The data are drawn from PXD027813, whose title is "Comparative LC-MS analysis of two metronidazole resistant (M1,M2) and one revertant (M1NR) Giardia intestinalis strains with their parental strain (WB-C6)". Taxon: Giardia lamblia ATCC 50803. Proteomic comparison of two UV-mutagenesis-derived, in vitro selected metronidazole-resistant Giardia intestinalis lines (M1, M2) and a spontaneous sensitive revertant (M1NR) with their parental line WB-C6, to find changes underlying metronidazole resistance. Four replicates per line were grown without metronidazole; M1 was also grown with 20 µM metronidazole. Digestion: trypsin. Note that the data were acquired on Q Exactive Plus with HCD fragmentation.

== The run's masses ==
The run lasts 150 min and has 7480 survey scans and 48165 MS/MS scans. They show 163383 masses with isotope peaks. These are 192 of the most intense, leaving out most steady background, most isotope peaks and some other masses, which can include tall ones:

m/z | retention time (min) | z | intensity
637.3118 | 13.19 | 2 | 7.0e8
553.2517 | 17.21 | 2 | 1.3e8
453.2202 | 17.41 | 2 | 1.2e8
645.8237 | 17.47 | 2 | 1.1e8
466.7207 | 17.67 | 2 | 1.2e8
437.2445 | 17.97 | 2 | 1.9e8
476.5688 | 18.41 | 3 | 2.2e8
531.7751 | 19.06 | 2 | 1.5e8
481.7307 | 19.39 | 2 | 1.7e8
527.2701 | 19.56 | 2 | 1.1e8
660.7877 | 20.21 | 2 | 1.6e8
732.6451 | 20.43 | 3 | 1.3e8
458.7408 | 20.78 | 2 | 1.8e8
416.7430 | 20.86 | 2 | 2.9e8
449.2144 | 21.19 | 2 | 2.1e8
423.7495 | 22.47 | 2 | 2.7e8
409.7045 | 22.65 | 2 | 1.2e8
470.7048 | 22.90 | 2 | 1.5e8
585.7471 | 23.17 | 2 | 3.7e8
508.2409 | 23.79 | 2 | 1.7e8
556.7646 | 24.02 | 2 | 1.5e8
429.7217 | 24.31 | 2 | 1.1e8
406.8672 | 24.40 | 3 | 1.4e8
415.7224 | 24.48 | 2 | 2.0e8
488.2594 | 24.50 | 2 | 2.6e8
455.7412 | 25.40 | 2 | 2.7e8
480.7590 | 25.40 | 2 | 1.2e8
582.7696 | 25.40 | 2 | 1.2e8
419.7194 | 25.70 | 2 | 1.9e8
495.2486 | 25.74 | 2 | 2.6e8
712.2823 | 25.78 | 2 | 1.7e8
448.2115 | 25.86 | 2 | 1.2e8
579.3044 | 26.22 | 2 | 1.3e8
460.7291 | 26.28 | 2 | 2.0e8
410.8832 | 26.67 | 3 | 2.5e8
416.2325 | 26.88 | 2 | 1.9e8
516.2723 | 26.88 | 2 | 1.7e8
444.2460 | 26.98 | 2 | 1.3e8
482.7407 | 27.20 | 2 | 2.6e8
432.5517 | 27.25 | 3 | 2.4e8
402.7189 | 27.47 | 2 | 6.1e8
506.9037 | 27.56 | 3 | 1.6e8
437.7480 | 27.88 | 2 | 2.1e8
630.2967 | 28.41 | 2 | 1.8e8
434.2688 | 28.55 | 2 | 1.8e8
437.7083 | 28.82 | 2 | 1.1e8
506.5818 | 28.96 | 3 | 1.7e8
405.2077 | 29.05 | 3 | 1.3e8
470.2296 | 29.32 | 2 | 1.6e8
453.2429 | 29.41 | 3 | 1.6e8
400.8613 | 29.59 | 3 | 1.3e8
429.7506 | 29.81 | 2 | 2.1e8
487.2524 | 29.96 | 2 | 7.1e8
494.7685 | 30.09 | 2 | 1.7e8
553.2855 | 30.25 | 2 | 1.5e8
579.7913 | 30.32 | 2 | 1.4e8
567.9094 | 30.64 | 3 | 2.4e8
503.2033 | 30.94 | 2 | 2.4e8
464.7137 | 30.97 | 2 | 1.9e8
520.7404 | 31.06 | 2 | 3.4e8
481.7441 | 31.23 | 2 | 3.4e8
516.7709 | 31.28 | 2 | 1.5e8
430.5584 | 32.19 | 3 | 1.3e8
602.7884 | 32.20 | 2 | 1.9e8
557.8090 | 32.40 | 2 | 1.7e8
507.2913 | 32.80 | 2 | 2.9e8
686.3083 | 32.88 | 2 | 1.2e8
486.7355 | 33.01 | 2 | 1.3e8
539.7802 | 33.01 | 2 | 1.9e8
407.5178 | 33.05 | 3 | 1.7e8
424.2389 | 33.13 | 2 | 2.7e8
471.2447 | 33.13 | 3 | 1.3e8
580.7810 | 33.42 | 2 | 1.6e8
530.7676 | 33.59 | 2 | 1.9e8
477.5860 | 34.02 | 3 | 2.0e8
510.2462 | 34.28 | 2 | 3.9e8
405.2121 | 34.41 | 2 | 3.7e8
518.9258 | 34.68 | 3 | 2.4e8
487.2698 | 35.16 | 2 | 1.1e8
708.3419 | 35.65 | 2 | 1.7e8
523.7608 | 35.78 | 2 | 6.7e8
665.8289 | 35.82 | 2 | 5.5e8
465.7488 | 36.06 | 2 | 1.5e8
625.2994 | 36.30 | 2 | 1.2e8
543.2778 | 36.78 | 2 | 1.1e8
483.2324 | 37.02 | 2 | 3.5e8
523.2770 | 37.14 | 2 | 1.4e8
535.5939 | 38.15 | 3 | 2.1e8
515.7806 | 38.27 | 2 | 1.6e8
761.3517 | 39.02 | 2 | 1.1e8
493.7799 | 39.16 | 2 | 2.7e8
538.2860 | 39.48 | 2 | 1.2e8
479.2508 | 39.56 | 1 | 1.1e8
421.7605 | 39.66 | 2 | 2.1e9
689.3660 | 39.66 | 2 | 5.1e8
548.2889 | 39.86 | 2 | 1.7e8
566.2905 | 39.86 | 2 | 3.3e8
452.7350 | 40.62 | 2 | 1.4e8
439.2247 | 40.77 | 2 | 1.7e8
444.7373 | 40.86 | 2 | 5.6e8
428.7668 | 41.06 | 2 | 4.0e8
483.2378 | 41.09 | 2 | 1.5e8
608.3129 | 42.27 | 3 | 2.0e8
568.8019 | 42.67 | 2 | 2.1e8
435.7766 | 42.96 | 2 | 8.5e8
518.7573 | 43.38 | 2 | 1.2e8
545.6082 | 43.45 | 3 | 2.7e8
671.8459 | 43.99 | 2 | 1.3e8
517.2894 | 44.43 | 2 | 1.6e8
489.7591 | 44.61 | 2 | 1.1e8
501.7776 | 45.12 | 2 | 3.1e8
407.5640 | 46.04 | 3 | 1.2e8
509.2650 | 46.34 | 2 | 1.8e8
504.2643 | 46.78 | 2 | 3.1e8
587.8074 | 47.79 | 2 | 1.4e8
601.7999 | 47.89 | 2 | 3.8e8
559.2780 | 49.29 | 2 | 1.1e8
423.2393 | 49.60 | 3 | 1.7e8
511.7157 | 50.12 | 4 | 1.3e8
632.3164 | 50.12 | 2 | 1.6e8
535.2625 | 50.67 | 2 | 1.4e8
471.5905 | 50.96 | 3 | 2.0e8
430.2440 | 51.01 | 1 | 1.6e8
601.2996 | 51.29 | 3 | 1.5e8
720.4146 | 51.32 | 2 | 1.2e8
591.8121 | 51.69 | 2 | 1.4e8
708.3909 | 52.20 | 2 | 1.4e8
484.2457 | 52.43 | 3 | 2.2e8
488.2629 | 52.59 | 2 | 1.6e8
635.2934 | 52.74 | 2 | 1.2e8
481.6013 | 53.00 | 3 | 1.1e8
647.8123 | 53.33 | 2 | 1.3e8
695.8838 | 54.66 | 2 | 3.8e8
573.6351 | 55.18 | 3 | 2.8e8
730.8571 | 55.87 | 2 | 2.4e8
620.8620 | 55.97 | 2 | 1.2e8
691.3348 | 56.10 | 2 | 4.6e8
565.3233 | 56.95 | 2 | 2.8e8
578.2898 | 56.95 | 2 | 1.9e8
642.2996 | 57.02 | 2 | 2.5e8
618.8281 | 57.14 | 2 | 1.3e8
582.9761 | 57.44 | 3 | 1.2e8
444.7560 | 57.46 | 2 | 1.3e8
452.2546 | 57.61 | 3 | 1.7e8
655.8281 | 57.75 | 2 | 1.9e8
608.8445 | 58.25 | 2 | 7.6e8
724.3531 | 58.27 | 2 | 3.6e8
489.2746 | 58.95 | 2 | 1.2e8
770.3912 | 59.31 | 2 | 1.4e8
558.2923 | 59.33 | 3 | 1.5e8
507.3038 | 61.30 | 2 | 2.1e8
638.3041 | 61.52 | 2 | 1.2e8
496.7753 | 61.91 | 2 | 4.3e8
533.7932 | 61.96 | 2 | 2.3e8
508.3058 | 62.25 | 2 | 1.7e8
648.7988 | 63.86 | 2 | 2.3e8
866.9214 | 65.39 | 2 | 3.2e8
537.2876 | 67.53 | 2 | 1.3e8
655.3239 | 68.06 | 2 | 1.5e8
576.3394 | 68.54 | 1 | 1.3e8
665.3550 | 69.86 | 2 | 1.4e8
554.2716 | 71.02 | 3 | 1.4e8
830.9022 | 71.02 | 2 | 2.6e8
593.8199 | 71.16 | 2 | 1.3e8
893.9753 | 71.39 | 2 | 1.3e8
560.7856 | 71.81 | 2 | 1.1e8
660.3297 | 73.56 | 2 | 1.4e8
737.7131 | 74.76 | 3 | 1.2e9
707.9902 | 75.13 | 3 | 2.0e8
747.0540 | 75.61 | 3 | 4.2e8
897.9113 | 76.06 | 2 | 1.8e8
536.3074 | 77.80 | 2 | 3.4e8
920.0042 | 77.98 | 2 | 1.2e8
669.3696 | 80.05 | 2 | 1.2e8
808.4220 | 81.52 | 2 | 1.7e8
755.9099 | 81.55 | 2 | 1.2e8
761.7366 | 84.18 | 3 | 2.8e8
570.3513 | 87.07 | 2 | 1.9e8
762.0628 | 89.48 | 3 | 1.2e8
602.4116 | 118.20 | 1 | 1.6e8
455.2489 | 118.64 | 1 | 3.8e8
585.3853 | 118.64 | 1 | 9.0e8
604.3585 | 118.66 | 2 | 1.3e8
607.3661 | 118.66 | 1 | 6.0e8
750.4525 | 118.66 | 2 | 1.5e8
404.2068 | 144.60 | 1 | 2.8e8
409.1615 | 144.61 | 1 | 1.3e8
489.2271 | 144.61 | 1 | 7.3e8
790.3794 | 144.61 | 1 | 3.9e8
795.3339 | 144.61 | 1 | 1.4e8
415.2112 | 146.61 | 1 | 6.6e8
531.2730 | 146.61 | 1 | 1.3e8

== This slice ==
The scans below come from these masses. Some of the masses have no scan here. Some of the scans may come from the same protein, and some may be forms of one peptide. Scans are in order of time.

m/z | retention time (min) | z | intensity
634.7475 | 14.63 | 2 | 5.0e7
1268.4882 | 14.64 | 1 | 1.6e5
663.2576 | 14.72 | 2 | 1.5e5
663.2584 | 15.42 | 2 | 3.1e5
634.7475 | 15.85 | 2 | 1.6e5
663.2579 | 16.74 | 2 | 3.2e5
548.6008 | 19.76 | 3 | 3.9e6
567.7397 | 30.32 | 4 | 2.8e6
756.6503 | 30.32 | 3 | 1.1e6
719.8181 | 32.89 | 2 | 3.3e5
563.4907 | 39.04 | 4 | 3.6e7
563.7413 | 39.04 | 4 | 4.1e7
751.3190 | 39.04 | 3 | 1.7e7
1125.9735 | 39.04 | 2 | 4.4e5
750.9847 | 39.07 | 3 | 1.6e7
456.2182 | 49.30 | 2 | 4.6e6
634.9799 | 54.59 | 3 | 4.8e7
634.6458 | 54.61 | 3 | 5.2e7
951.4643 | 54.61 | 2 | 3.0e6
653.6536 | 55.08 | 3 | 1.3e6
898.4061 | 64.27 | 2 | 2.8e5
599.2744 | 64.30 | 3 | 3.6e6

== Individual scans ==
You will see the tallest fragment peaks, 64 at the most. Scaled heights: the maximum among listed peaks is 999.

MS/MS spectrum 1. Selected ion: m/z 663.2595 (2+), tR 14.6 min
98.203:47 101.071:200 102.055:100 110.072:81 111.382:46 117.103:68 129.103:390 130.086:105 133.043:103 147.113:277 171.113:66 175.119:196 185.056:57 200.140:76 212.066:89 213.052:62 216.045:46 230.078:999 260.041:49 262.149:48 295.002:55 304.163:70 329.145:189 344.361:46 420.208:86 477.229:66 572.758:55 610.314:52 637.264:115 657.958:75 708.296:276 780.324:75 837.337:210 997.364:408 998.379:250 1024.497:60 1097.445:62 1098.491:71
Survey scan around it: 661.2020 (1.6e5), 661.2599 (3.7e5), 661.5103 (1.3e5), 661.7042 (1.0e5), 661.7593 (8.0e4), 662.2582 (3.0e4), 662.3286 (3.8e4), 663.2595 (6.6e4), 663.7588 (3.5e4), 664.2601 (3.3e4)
Putative peptide: DNVC(cam)EAC(cam)GSE(cam)K [favoured, 75%]
Fragment ions:
immonium E	102.055
y1-H2O	129.103
y1-NH3	130.086
immonium C(cam)	133.043
y1	147.113
b2-H2O	212.066
b2-NH3	213.052
b2	230.078
b3	329.145
y3	420.208
y4	477.229
y5	637.264
y6	708.296
y7	837.337
y8	997.364

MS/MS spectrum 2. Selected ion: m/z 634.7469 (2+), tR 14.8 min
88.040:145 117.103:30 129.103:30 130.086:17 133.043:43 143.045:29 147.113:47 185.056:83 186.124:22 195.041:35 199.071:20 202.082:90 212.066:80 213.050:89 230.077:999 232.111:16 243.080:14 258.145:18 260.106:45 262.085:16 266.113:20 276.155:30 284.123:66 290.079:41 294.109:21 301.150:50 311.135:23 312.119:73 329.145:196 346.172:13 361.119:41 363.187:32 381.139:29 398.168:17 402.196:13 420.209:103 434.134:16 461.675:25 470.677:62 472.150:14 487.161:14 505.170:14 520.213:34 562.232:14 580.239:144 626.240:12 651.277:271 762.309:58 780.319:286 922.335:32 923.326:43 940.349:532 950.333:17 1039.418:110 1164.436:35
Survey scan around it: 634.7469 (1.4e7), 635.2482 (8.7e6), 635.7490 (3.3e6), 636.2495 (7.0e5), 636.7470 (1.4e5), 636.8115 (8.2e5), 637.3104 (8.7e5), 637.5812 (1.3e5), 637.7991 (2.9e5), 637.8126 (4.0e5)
Putative peptide: DNVC(cam)EAC(cam)GSEK [secure, 99%]
Fragment ions:
a1	88.040
y1-H2O	129.103
y1-NH3	130.086
immonium C(cam)	133.043
y1	147.113
a2	202.082
b2-H2O	212.066
b2-NH3	213.050
b2	230.077
int VC(cam)-CO	232.111
y2-H2O	258.145
int VC(cam)	260.106
int C(cam)E-CO	262.085
y2	276.155
int C(cam)E	290.079
a3	301.150
b3-H2O	311.135
b3-NH3	312.119
b3	329.145
int C(cam)EA	361.119
y3	363.187
y4-H2O	402.196
y4	420.209
int C(cam)GSE	434.134
y8-H2O²⁺	461.675
y8²⁺	470.677
b4-NH3	472.150
y9²⁺	520.213
y5-H2O	562.232
y5	580.239
parent-NH3²⁺	626.240
y6	651.277
y7-H2O	762.309
y7	780.319
y8-H2O	922.335
y8-NH3	923.326
y8	940.349
y9	1039.418

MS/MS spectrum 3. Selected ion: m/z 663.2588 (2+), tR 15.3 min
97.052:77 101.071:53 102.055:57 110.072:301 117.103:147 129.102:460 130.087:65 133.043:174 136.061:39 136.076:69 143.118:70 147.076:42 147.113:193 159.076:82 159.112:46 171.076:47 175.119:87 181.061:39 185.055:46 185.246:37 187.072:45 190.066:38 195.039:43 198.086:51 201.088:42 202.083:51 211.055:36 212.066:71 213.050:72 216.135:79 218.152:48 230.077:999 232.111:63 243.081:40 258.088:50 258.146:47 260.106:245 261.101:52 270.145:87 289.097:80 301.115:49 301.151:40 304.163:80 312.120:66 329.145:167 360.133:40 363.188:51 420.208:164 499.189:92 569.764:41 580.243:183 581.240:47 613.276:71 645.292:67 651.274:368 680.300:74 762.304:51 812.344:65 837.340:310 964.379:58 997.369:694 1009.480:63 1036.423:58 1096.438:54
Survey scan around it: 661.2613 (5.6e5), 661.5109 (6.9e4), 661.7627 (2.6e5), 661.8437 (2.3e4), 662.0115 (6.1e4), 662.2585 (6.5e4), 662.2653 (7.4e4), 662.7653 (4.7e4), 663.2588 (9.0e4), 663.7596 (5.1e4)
Compared with scan 2, the neutral mass is about 57.02 Da heavier. The peaks in common include scan 2's b2, b3, y1, y3, y4, y5 and y6. Shifted by that mass, divided by the ion's charge: scan 2's y7 to 837.340, y8 to 997.369, y8²⁺ to 499.189, y9 to 1096.438.
Putative peptide: DNVC(cam)E(cam)AC(cam)GSEK [probable, 90%]
Fragment ions:
immonium E	102.055
y1-H2O	129.102
y1-NH3	130.087
immonium C(cam)	133.043
y1	147.113
a2	202.083
b2-H2O	212.066
b2-NH3	213.050
b2	230.077
int VC(cam)-CO	232.111
y2-H2O	258.146
int VC(cam)	260.106
int AC(cam)G	289.097
a3	301.151
b3-NH3	312.120
b3	329.145
y3	363.188
y4	420.208
y8²⁺	499.189
y5	580.243
y6	651.274
y7	837.340
y8	997.369
y9	1096.438

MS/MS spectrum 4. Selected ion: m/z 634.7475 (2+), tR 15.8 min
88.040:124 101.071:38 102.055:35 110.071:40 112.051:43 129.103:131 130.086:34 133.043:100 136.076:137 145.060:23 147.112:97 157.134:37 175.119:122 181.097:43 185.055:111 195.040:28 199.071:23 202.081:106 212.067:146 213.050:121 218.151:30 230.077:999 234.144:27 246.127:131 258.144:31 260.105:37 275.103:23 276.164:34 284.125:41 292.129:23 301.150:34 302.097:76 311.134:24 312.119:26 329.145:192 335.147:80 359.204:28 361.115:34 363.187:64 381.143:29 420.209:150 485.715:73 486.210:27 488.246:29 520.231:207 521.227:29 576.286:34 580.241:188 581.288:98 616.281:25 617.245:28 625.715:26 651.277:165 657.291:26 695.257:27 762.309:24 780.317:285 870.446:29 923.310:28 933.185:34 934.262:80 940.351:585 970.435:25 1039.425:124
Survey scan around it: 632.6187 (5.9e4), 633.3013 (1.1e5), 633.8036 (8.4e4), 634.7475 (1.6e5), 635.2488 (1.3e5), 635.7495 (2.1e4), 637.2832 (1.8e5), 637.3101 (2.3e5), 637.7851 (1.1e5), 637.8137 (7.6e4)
The same precursor as scan 2. Recurring here: that scan's y1, y3, y4, y5, y6, y7, y8 and y9.
Putative peptide: DNVC(cam)EAC(cam)GSEK [secure, 99%]
Fragment ions:
a1	88.040
immonium E	102.055
y1-H2O	129.103
y1-NH3	130.086
immonium C(cam)	133.043
int GS	145.060
y1	147.112
a2	202.081
b2-H2O	212.067
b2-NH3	213.050
b2	230.077
y2-H2O	258.144
int VC(cam)	260.105
a3	301.150
b3-H2O	311.134
b3-NH3	312.119
b3	329.145
int C(cam)EA	361.115
y3	363.187
y4	420.209
y5	580.241
y6	651.277
y7-H2O	762.309
y7	780.317
y8	940.351
y9	1039.425

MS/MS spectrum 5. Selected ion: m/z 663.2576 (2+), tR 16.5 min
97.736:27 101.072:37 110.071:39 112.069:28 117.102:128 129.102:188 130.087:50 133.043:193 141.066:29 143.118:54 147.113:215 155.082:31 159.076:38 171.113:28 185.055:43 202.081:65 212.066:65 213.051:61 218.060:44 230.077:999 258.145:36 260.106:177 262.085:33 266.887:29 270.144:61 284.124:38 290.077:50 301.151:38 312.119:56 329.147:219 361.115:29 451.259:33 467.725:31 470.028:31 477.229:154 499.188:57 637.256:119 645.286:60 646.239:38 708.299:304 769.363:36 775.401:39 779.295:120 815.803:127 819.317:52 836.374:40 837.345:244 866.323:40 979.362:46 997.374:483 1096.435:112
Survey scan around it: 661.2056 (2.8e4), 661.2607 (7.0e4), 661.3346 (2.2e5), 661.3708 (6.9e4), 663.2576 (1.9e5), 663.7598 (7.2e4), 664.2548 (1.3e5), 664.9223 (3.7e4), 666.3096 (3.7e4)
Same precursor as scan 3. A modification may sit on another residue here, which would move the fragments between the two sites. Recurring here: scan 3's b2, b3, y1, y7, y8, y8²⁺ and y9.
Putative peptide: DNVC(cam)EAC(cam)GSE(cam)K [uncertain, 55%]
Fragment ions:
y1-H2O	129.102
y1-NH3	130.087
immonium C(cam)	133.043
y1	147.113
a2	202.081
b2-H2O	212.066
b2-NH3	213.051
int C(cam)G	218.060
b2	230.077
int VC(cam)	260.106
a3	301.151
b3-NH3	312.119
b3	329.147
int C(cam)EA	361.115
y4	477.229
y8²⁺	499.188
y5	637.256
y6	708.299
y7-H2O	819.317
y7	837.345
y8-H2O	979.362
y8	997.374
y9	1096.435

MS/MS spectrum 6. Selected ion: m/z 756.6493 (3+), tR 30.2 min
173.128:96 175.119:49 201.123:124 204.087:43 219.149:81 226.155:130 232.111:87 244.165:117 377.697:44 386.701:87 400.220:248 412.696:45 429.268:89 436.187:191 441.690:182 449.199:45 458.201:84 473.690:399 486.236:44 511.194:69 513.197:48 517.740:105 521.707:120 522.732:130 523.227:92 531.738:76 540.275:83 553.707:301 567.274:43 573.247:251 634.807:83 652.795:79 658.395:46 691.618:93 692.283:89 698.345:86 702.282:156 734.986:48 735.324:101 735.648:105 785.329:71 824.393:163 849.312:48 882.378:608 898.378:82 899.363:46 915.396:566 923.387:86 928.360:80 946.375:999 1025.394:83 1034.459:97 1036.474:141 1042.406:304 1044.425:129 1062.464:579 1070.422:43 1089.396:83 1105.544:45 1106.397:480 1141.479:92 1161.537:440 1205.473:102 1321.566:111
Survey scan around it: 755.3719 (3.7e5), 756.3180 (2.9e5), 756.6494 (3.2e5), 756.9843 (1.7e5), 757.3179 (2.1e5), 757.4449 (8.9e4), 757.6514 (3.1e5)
Putative peptide: KPNEAGTGC(cam)FVC(cam)PM(ox)EHC(cam)EK isolated at M+1 [secure, 99%]
Fragment ions:
b2	226.155
y3	436.187
y7-CH4SO²⁺	441.690
b9-H2O²⁺	449.199
b9²⁺	458.201
y7²⁺	473.690
int PM(ox)EH	511.194
y8-CH4SO²⁺	521.707
b10-H2O²⁺	522.732
b10-NH3²⁺	523.227
b10²⁺	531.738
b5	540.275
y8²⁺	553.707
y4	573.247
b7	698.345
y5	702.282
parent-CH4SO³⁺	734.986
parent-CH4SO³⁺ iso1	735.324
y6	849.312
y7-CH4SO	882.378
b9-NH3	898.378
b9	915.396
y7-H2O	928.360
y7	946.375
y8-CH4SO	1042.406
b10	1062.464
y8	1106.397
y9-CH4SO	1141.479
b11	1161.537
y9	1205.473
b12	1321.566

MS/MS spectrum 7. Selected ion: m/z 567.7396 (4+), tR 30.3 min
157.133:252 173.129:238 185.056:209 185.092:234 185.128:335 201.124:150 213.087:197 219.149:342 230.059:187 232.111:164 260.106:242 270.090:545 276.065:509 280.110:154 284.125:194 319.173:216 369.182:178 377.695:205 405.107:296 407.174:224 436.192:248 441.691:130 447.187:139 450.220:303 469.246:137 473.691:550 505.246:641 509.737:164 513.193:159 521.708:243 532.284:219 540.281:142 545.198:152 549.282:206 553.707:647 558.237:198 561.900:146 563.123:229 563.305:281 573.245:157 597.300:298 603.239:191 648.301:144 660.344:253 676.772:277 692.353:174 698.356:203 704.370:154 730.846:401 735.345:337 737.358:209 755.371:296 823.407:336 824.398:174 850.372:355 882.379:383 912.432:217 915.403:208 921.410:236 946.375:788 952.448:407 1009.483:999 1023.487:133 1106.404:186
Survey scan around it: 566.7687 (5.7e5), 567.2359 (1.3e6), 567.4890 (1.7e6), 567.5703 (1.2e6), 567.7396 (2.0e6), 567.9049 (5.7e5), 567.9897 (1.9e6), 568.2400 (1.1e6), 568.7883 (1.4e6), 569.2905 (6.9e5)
Putative peptide: KPNEAGTGC(cam)FVC(cam)PM(ox)EHC(cam)EK isolated at M+1 [secure, 99%]
Fragment ions:
b8-H2O²⁺	369.182
int C(cam)FV	407.174
y3	436.192
y7-CH4SO²⁺	441.691
b4	469.246
y7²⁺	473.691
y8-CH4SO²⁺	521.708
b5	540.281
y8-NH3²⁺	545.198
y8²⁺	553.707
y4	573.245
b6	597.300
y9²⁺	603.239
y10²⁺	676.772
b7	698.356
b8-H2O	737.358
b8	755.371
y7-CH4SO	882.379
b9	915.403
y7	946.375
y8	1106.404

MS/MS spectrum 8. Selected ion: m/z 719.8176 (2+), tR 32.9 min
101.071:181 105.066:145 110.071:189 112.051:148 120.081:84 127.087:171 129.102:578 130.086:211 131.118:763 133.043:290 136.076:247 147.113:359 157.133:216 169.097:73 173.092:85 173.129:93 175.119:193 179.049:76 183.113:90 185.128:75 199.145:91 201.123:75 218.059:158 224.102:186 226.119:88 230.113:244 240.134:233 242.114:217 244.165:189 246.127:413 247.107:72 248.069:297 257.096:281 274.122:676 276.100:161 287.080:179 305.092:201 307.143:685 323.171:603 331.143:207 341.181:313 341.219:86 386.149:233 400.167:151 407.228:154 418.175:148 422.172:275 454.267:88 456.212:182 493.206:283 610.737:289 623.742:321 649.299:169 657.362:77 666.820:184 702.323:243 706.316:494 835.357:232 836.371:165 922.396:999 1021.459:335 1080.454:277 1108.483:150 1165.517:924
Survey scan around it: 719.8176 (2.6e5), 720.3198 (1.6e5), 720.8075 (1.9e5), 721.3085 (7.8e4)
Putative peptide: LC(cam)GSVSEGGVADC(cam)K [secure, 99%]
Fragment ions:
y1-H2O	129.102
y1-NH3	130.086
immonium C(cam)	133.043
y1	147.113
int C(cam)G	218.059
a2	246.127
b2	274.122
int C(cam)GS-H2O	287.080
int C(cam)GS	305.092
y2	307.143
b3	331.143
b4-H2O	400.167
b4	418.175
y3	422.172
y4	493.206
y6	649.299
y7	706.316
y8	835.357
y9	922.396
y10	1021.459
y11	1108.483
y12	1165.517

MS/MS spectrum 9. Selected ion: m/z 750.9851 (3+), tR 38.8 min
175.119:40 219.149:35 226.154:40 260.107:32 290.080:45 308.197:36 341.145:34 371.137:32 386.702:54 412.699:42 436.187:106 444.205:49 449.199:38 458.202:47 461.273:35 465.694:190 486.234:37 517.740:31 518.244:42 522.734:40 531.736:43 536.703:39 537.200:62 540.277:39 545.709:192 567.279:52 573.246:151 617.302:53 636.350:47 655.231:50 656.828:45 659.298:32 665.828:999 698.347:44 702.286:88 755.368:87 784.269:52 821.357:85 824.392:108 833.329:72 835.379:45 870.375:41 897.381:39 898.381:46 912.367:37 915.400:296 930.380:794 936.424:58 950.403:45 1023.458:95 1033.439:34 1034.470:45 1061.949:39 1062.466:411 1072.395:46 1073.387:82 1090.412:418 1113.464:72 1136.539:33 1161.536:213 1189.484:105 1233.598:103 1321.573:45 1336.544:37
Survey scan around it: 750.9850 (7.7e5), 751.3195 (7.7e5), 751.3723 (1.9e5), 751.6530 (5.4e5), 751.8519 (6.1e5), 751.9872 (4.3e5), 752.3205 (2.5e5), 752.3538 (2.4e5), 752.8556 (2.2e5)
Putative peptide: KPNEAGTGC(cam)FVC(cam)PMEHC(cam)EK [secure, 99%]
Fragment ions:
b2	226.154
int VC(cam)	260.107
int C(cam)E	290.080
int PNE	341.145
y3	436.187
b9-H2O²⁺	449.199
b9²⁺	458.202
y7²⁺	465.694
b10-H2O²⁺	522.734
b10²⁺	531.736
y8-H2O²⁺	536.703
y8-NH3²⁺	537.200
b5	540.277
y8²⁺	545.709
y4	573.246
int PMEHC(cam)	655.231
b7	698.347
y5	702.286
b8	755.368
y6	833.329
b9-H2O	897.381
y7-H2O	912.367
b9	915.400
y7	930.380
a10	1034.470
b10	1062.466
y8-H2O	1072.395
y8-NH3	1073.387
y8	1090.412
b11	1161.536
y9	1189.484
b12	1321.573
y10	1336.544
Apparently also in the isolation window: GDPPLSTGSDDINSK [z=2] - y4 461.273, b6 567.279, y8 835.379, y9 936.424, y10 1023.458, y11 1136.539, y12 1233.598

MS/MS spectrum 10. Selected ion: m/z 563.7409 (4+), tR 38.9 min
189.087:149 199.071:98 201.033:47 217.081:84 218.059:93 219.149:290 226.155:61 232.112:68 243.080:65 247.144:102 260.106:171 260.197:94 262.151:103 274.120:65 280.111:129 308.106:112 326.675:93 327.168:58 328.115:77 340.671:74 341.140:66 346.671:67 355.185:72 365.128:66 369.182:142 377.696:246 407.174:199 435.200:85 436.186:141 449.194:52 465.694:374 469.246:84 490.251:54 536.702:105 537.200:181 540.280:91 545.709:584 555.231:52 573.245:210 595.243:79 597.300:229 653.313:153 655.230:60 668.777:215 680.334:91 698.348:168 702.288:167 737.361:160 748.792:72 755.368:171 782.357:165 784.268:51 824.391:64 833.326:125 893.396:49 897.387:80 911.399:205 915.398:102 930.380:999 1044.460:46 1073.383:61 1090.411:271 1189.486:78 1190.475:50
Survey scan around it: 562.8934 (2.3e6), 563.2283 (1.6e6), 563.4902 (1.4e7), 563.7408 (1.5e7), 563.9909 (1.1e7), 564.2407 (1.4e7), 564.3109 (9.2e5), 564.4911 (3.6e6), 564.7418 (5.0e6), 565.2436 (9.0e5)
Putative peptide: KPNEAGTGC(cam)FVC(cam)PMEHC(cam)EK isolated at M+1 [secure, 99%]
Fragment ions:
int GC(cam)	218.059
int FV-CO	219.149
b2	226.155
int VC(cam)-CO	232.112
int FV	247.144
int VC(cam)	260.106
int C(cam)F-CO	280.111
int C(cam)F	308.106
b7-H2O²⁺	340.671
int GC(cam)F	365.128
b8-H2O²⁺	369.182
int C(cam)FV	407.174
y3	436.186
b9-H2O²⁺	449.194
y7²⁺	465.694
y8-H2O²⁺	536.702
y8-NH3²⁺	537.200
b5	540.280
y8²⁺	545.709
y4-H2O	555.231
y4	573.245
y9²⁺	595.243
b6	597.300
int PMEHC(cam)	655.230
y10²⁺	668.777
b7-H2O	680.334
b7	698.348
y5	702.288
b8-H2O	737.361
y11²⁺	748.792
b8	755.368
y6	833.326
b9-H2O	897.387
b9	915.398
y7	930.380
b10-H2O	1044.460
y8-NH3	1073.383
y8	1090.411
y9	1189.486

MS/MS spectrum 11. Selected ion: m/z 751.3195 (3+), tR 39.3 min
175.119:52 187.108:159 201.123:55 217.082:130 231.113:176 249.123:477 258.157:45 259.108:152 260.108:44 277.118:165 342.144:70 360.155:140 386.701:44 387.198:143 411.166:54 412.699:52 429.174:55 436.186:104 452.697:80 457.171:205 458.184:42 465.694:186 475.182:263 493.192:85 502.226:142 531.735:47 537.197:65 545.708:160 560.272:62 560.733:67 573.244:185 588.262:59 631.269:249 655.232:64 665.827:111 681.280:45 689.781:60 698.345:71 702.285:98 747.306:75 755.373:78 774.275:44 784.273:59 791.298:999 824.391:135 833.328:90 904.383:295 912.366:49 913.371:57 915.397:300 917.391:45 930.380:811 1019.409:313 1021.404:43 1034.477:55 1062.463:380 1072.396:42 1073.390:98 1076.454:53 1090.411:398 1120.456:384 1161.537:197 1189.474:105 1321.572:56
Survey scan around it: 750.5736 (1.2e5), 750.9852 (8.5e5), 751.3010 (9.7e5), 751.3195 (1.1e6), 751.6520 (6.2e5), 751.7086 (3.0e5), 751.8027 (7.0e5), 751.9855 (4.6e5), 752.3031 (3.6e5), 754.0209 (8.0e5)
Putative peptide: KPNEAGTGC(cam)FVC(cam)PMEHC(cam)EK isolated at M+1 [secure, 99%]
Fragment ions:
y3	436.186
y7²⁺	465.694
b10²⁺	531.735
y8-NH3²⁺	537.197
y8²⁺	545.708
y4	573.244
int PMEHC(cam)	655.232
b7	698.345
y5	702.285
b8	755.373
int PMEHC(cam)E	784.273
y6	833.328
y7-H2O	912.366
y7-H2O iso1	913.371
b9	915.397
y7	930.380
a10	1034.477
b10	1062.463
y8-H2O	1072.396
y8-NH3	1073.390
y8	1090.411
b11	1161.537
y9	1189.474
b12	1321.572

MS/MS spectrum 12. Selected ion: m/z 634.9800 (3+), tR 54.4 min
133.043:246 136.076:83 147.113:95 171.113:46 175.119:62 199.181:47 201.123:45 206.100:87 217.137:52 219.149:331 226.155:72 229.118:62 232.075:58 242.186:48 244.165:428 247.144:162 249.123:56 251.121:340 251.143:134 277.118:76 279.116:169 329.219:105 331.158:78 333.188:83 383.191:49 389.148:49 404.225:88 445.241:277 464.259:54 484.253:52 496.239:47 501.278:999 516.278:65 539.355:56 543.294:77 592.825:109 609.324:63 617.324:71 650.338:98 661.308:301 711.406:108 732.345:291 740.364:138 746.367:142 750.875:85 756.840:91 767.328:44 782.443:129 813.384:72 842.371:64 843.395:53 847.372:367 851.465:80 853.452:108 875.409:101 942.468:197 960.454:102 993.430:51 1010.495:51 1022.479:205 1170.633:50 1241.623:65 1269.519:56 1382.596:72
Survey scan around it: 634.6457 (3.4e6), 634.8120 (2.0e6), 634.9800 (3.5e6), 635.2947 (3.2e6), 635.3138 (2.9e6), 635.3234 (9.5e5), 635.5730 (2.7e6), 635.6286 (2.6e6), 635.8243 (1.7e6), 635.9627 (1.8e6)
Putative peptide: KLSPLGDAC(cam)LDAC(cam)PAGTR isolated at M+1 [secure, 99%]
Fragment ions:
immonium C(cam)	133.043
int LG	171.113
y1	175.119
int LS	201.123
int LD	229.118
int AC(cam)	232.075
b2	242.186
y5²⁺	251.143
b3	329.219
y6²⁺	331.158
y3	333.188
int PLGD	383.191
int C(cam)LD	389.148
y4	404.225
y5-NH3	484.253
y5	501.278
b5	539.355
y6	661.308
b7	711.406
y7	732.345
b8	782.443
y8	847.372
b9	942.468
y9	960.454
b12	1241.623

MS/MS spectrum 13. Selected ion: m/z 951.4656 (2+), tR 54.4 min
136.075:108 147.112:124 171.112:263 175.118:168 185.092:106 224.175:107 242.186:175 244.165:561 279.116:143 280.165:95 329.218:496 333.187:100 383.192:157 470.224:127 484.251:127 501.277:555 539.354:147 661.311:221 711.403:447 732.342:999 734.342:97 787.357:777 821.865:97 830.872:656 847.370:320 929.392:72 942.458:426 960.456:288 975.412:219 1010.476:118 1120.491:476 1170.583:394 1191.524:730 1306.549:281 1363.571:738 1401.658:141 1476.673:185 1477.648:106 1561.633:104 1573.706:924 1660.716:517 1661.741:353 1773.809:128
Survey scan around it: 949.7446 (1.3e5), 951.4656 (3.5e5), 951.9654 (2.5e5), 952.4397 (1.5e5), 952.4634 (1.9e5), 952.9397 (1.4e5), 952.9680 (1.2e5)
Putative peptide: KLSPLGDAC(cam)LDAC(cam)PAGTR [secure, 99%]
Fragment ions:
int LG	171.112
y1	175.118
int SP	185.092
b2-H2O	224.175
b2	242.186
b3	329.218
y3	333.187
int PLGD	383.192
y5-NH3	484.251
y5	501.277
b5	539.354
y6	661.311
b7	711.403
y7	732.342
y15²⁺	787.357
y16-H2O²⁺	821.865
y16²⁺	830.872
y8	847.370
y9	960.456
y10	1120.491
b11	1170.583
y11	1191.524
y12	1306.549
y13	1363.571
b13	1401.658
y15	1573.706
y17	1773.809

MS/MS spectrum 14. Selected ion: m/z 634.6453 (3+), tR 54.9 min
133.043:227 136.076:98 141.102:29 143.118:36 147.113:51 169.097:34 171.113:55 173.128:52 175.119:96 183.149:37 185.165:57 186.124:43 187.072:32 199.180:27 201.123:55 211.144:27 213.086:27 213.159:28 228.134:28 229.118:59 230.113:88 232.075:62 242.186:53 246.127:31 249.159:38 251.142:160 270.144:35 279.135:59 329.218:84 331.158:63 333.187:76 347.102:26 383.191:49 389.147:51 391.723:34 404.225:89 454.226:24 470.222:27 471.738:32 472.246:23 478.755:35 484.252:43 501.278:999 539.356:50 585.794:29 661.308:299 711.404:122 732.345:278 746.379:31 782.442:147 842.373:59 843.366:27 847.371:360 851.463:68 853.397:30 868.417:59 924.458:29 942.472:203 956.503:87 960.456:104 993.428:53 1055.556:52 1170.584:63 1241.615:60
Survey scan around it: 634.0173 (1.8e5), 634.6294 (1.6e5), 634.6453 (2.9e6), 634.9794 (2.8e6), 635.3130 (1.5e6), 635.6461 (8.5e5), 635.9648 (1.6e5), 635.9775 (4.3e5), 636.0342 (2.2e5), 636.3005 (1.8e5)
The same neutral mass as scan 13, in a different charge state and at about the same time. The peaks in common include scan 13's b11, y1, y3, y5, y6, y7, y8 and y9.
Putative peptide: KLSPLGDAC(cam)LDAC(cam)PAGTR [secure, 99%]
Fragment ions:
immonium C(cam)	133.043
int PA-CO	141.102
int LG-CO	143.118
int PA	169.097
int LG	171.113
int LS-CO	173.128
y1	175.119
int PL-CO	183.149
int DA	187.072
int LS	201.123
int PL	211.144
int LD	229.118
int AGT	230.113
int AC(cam)	232.075
b2	242.186
y5²⁺	251.142
b3	329.218
y6²⁺	331.158
y3	333.187
int DAC(cam)	347.102
int PLGD	383.191
int C(cam)LD	389.147
b8²⁺	391.723
y4	404.225
int PLGDA	454.226
b9²⁺	471.738
y5-NH3	484.252
y5	501.278
b5	539.356
b11²⁺	585.794
y6	661.308
b7	711.404
y7	732.345
b8	782.442
y8	847.371
b9-H2O	924.458
b9	942.472
y9	960.456
b10	1055.556
b11	1170.584
b12	1241.615

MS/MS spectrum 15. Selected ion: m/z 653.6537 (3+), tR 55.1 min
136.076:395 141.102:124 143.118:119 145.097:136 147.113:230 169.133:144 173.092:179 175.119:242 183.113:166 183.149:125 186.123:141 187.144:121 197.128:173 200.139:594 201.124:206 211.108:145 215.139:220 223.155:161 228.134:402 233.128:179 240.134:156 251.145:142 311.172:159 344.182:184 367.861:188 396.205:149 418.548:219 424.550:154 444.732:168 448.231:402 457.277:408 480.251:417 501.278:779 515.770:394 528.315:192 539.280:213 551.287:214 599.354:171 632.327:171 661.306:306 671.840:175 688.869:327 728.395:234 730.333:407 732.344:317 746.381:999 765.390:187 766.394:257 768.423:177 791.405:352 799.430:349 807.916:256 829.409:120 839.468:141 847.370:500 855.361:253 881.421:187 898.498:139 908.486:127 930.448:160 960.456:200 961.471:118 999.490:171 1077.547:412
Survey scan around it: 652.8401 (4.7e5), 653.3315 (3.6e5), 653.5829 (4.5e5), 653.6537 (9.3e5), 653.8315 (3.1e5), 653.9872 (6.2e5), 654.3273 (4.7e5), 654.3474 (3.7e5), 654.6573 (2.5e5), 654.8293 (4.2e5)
Putative peptide: K(cam)LSPLGDAC(cam)LDAC(cam)PAGTR [outside chance, 35%]; (cam)-KLSPLGDAC(cam)LDAC(cam)PAGTR [outside chance, 30%]; KLSPLGD(cam)AC(cam)LDAC(cam)PAGTR [outside chance, 20%]
Same sequence; the site is what is uncertain.
Fragment ions, assuming the first:
b2-H2O²⁺	141.102
y1	175.119
y5²⁺	251.145
y5	501.278
y6	661.306
y7	732.344
b7	768.423
b8	839.468
y8	847.370
y9	960.456
b9	999.490

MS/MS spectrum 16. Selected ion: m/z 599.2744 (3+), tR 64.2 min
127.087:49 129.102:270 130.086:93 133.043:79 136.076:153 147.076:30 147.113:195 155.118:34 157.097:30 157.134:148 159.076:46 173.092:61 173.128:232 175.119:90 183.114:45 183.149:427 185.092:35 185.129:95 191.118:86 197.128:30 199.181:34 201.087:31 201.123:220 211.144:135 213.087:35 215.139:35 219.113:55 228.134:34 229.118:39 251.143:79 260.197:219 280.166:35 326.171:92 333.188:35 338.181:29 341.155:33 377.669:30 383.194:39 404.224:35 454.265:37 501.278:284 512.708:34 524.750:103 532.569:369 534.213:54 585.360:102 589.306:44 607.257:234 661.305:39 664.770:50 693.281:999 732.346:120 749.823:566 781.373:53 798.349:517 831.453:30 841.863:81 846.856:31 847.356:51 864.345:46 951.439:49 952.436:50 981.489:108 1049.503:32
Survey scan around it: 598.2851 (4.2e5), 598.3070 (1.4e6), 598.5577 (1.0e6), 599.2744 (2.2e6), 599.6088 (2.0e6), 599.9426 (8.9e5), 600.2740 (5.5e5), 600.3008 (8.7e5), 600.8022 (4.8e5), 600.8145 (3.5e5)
Against scan 14, the neutral mass is about 106.11 Da lighter. Recurring here: that scan's y1, y3, y4, y5, y5²⁺, y6 and y7.
Putative peptide: LSPLGDAC(cam)LDAC(cam)PAGTR and a sodium ion in place of a proton (+21.982 Da), position not fixed by the fragments [probable, 90%]
Fragment ions:
immonium C(cam)	133.043
int SP-CO	157.097
int GT	159.076
a2	173.128
y1	175.119
b2-H2O	183.114
int PL-CO	183.149
int SP	185.092
b2	201.123
int PL	211.144
y5²⁺	251.143
b3-H2O	280.166
y3	333.188
int PLGD	383.194
y4	404.224
y5	501.278
y15³⁺	532.569
y11²⁺	607.257
y6	661.305
y12²⁺	664.770
y13²⁺	693.281
y7	732.346
y14²⁺	749.823
y15²⁺	798.349
y16²⁺	841.863

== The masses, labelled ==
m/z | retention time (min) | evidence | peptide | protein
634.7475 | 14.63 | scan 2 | DNVC(cam)EAC(cam)GSEK | VSP AS8 (A0A644F515)
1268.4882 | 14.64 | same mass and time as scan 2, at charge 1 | DNVC(cam)EAC(cam)GSEK | VSP AS8 (A0A644F515)
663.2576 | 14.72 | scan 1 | DNVC(cam)EAC(cam)GSE(cam)K (uncertain) | VSP AS8 (A0A644F515), if the peptide is right
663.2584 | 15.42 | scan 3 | DNVC(cam)E(cam)AC(cam)GSEK | VSP AS8 (A0A644F515)
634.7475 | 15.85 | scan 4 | DNVC(cam)EAC(cam)GSEK | VSP AS8 (A0A644F515)
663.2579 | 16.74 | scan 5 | DNVC(cam)EAC(cam)GSE(cam)K (uncertain) | VSP AS8 (A0A644F515), if the peptide is right
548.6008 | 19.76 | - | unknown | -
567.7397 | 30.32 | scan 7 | KPNEAGTGC(cam)FVC(cam)PM(ox)EHC(cam)EK isolated at M+1 | VSP AS8 (A0A644F515)
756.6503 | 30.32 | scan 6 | KPNEAGTGC(cam)FVC(cam)PM(ox)EHC(cam)EK isolated at M+1 | VSP AS8 (A0A644F515)
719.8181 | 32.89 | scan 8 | LC(cam)GSVSEGGVADC(cam)K | VSP AS8 (A0A644F515)
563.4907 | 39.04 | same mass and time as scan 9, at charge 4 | KPNEAGTGC(cam)FVC(cam)PMEHC(cam)EK | VSP AS8 (A0A644F515)
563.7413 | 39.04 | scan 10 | KPNEAGTGC(cam)FVC(cam)PMEHC(cam)EK isolated at M+1 | VSP AS8 (A0A644F515)
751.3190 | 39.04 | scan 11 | KPNEAGTGC(cam)FVC(cam)PMEHC(cam)EK isolated at M+1 | VSP AS8 (A0A644F515)
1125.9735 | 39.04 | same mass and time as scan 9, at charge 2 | KPNEAGTGC(cam)FVC(cam)PMEHC(cam)EK | VSP AS8 (A0A644F515)
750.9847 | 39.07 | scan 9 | KPNEAGTGC(cam)FVC(cam)PMEHC(cam)EK | VSP AS8 (A0A644F515)
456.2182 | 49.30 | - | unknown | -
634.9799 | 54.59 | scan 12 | KLSPLGDAC(cam)LDAC(cam)PAGTR isolated at M+1 | VSP AS8 (A0A644F515)
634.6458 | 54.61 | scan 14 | KLSPLGDAC(cam)LDAC(cam)PAGTR | VSP AS8 (A0A644F515)
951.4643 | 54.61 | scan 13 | KLSPLGDAC(cam)LDAC(cam)PAGTR | VSP AS8 (A0A644F515)
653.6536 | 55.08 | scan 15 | K(cam)LSPLGDAC(cam)LDAC(cam)PAGTR (site uncertain) | VSP AS8 (A0A644F515)
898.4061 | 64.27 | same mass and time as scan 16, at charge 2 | LSPLGDAC(cam)LDAC(cam)PAGTR plus a sodium ion in place of a proton (+21.982 Da), site not determined | VSP AS8 (A0A644F515)
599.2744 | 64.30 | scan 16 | LSPLGDAC(cam)LDAC(cam)PAGTR with a sodium ion in place of a proton (+21.982 Da); the site is not settled | VSP AS8 (A0A644F515)

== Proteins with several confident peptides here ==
- Scans 2, 3, 4, 6, 7, 8, 9, 10, 11, 12, 13, 14, 15 and 16: 5 peptides of VSP AS8 (GL50803_0040591, A0A644F515). These scans cover residues 256-269, 288-306 and 310-338 of its 617 residues. Scans 1 and 5 may belong here too.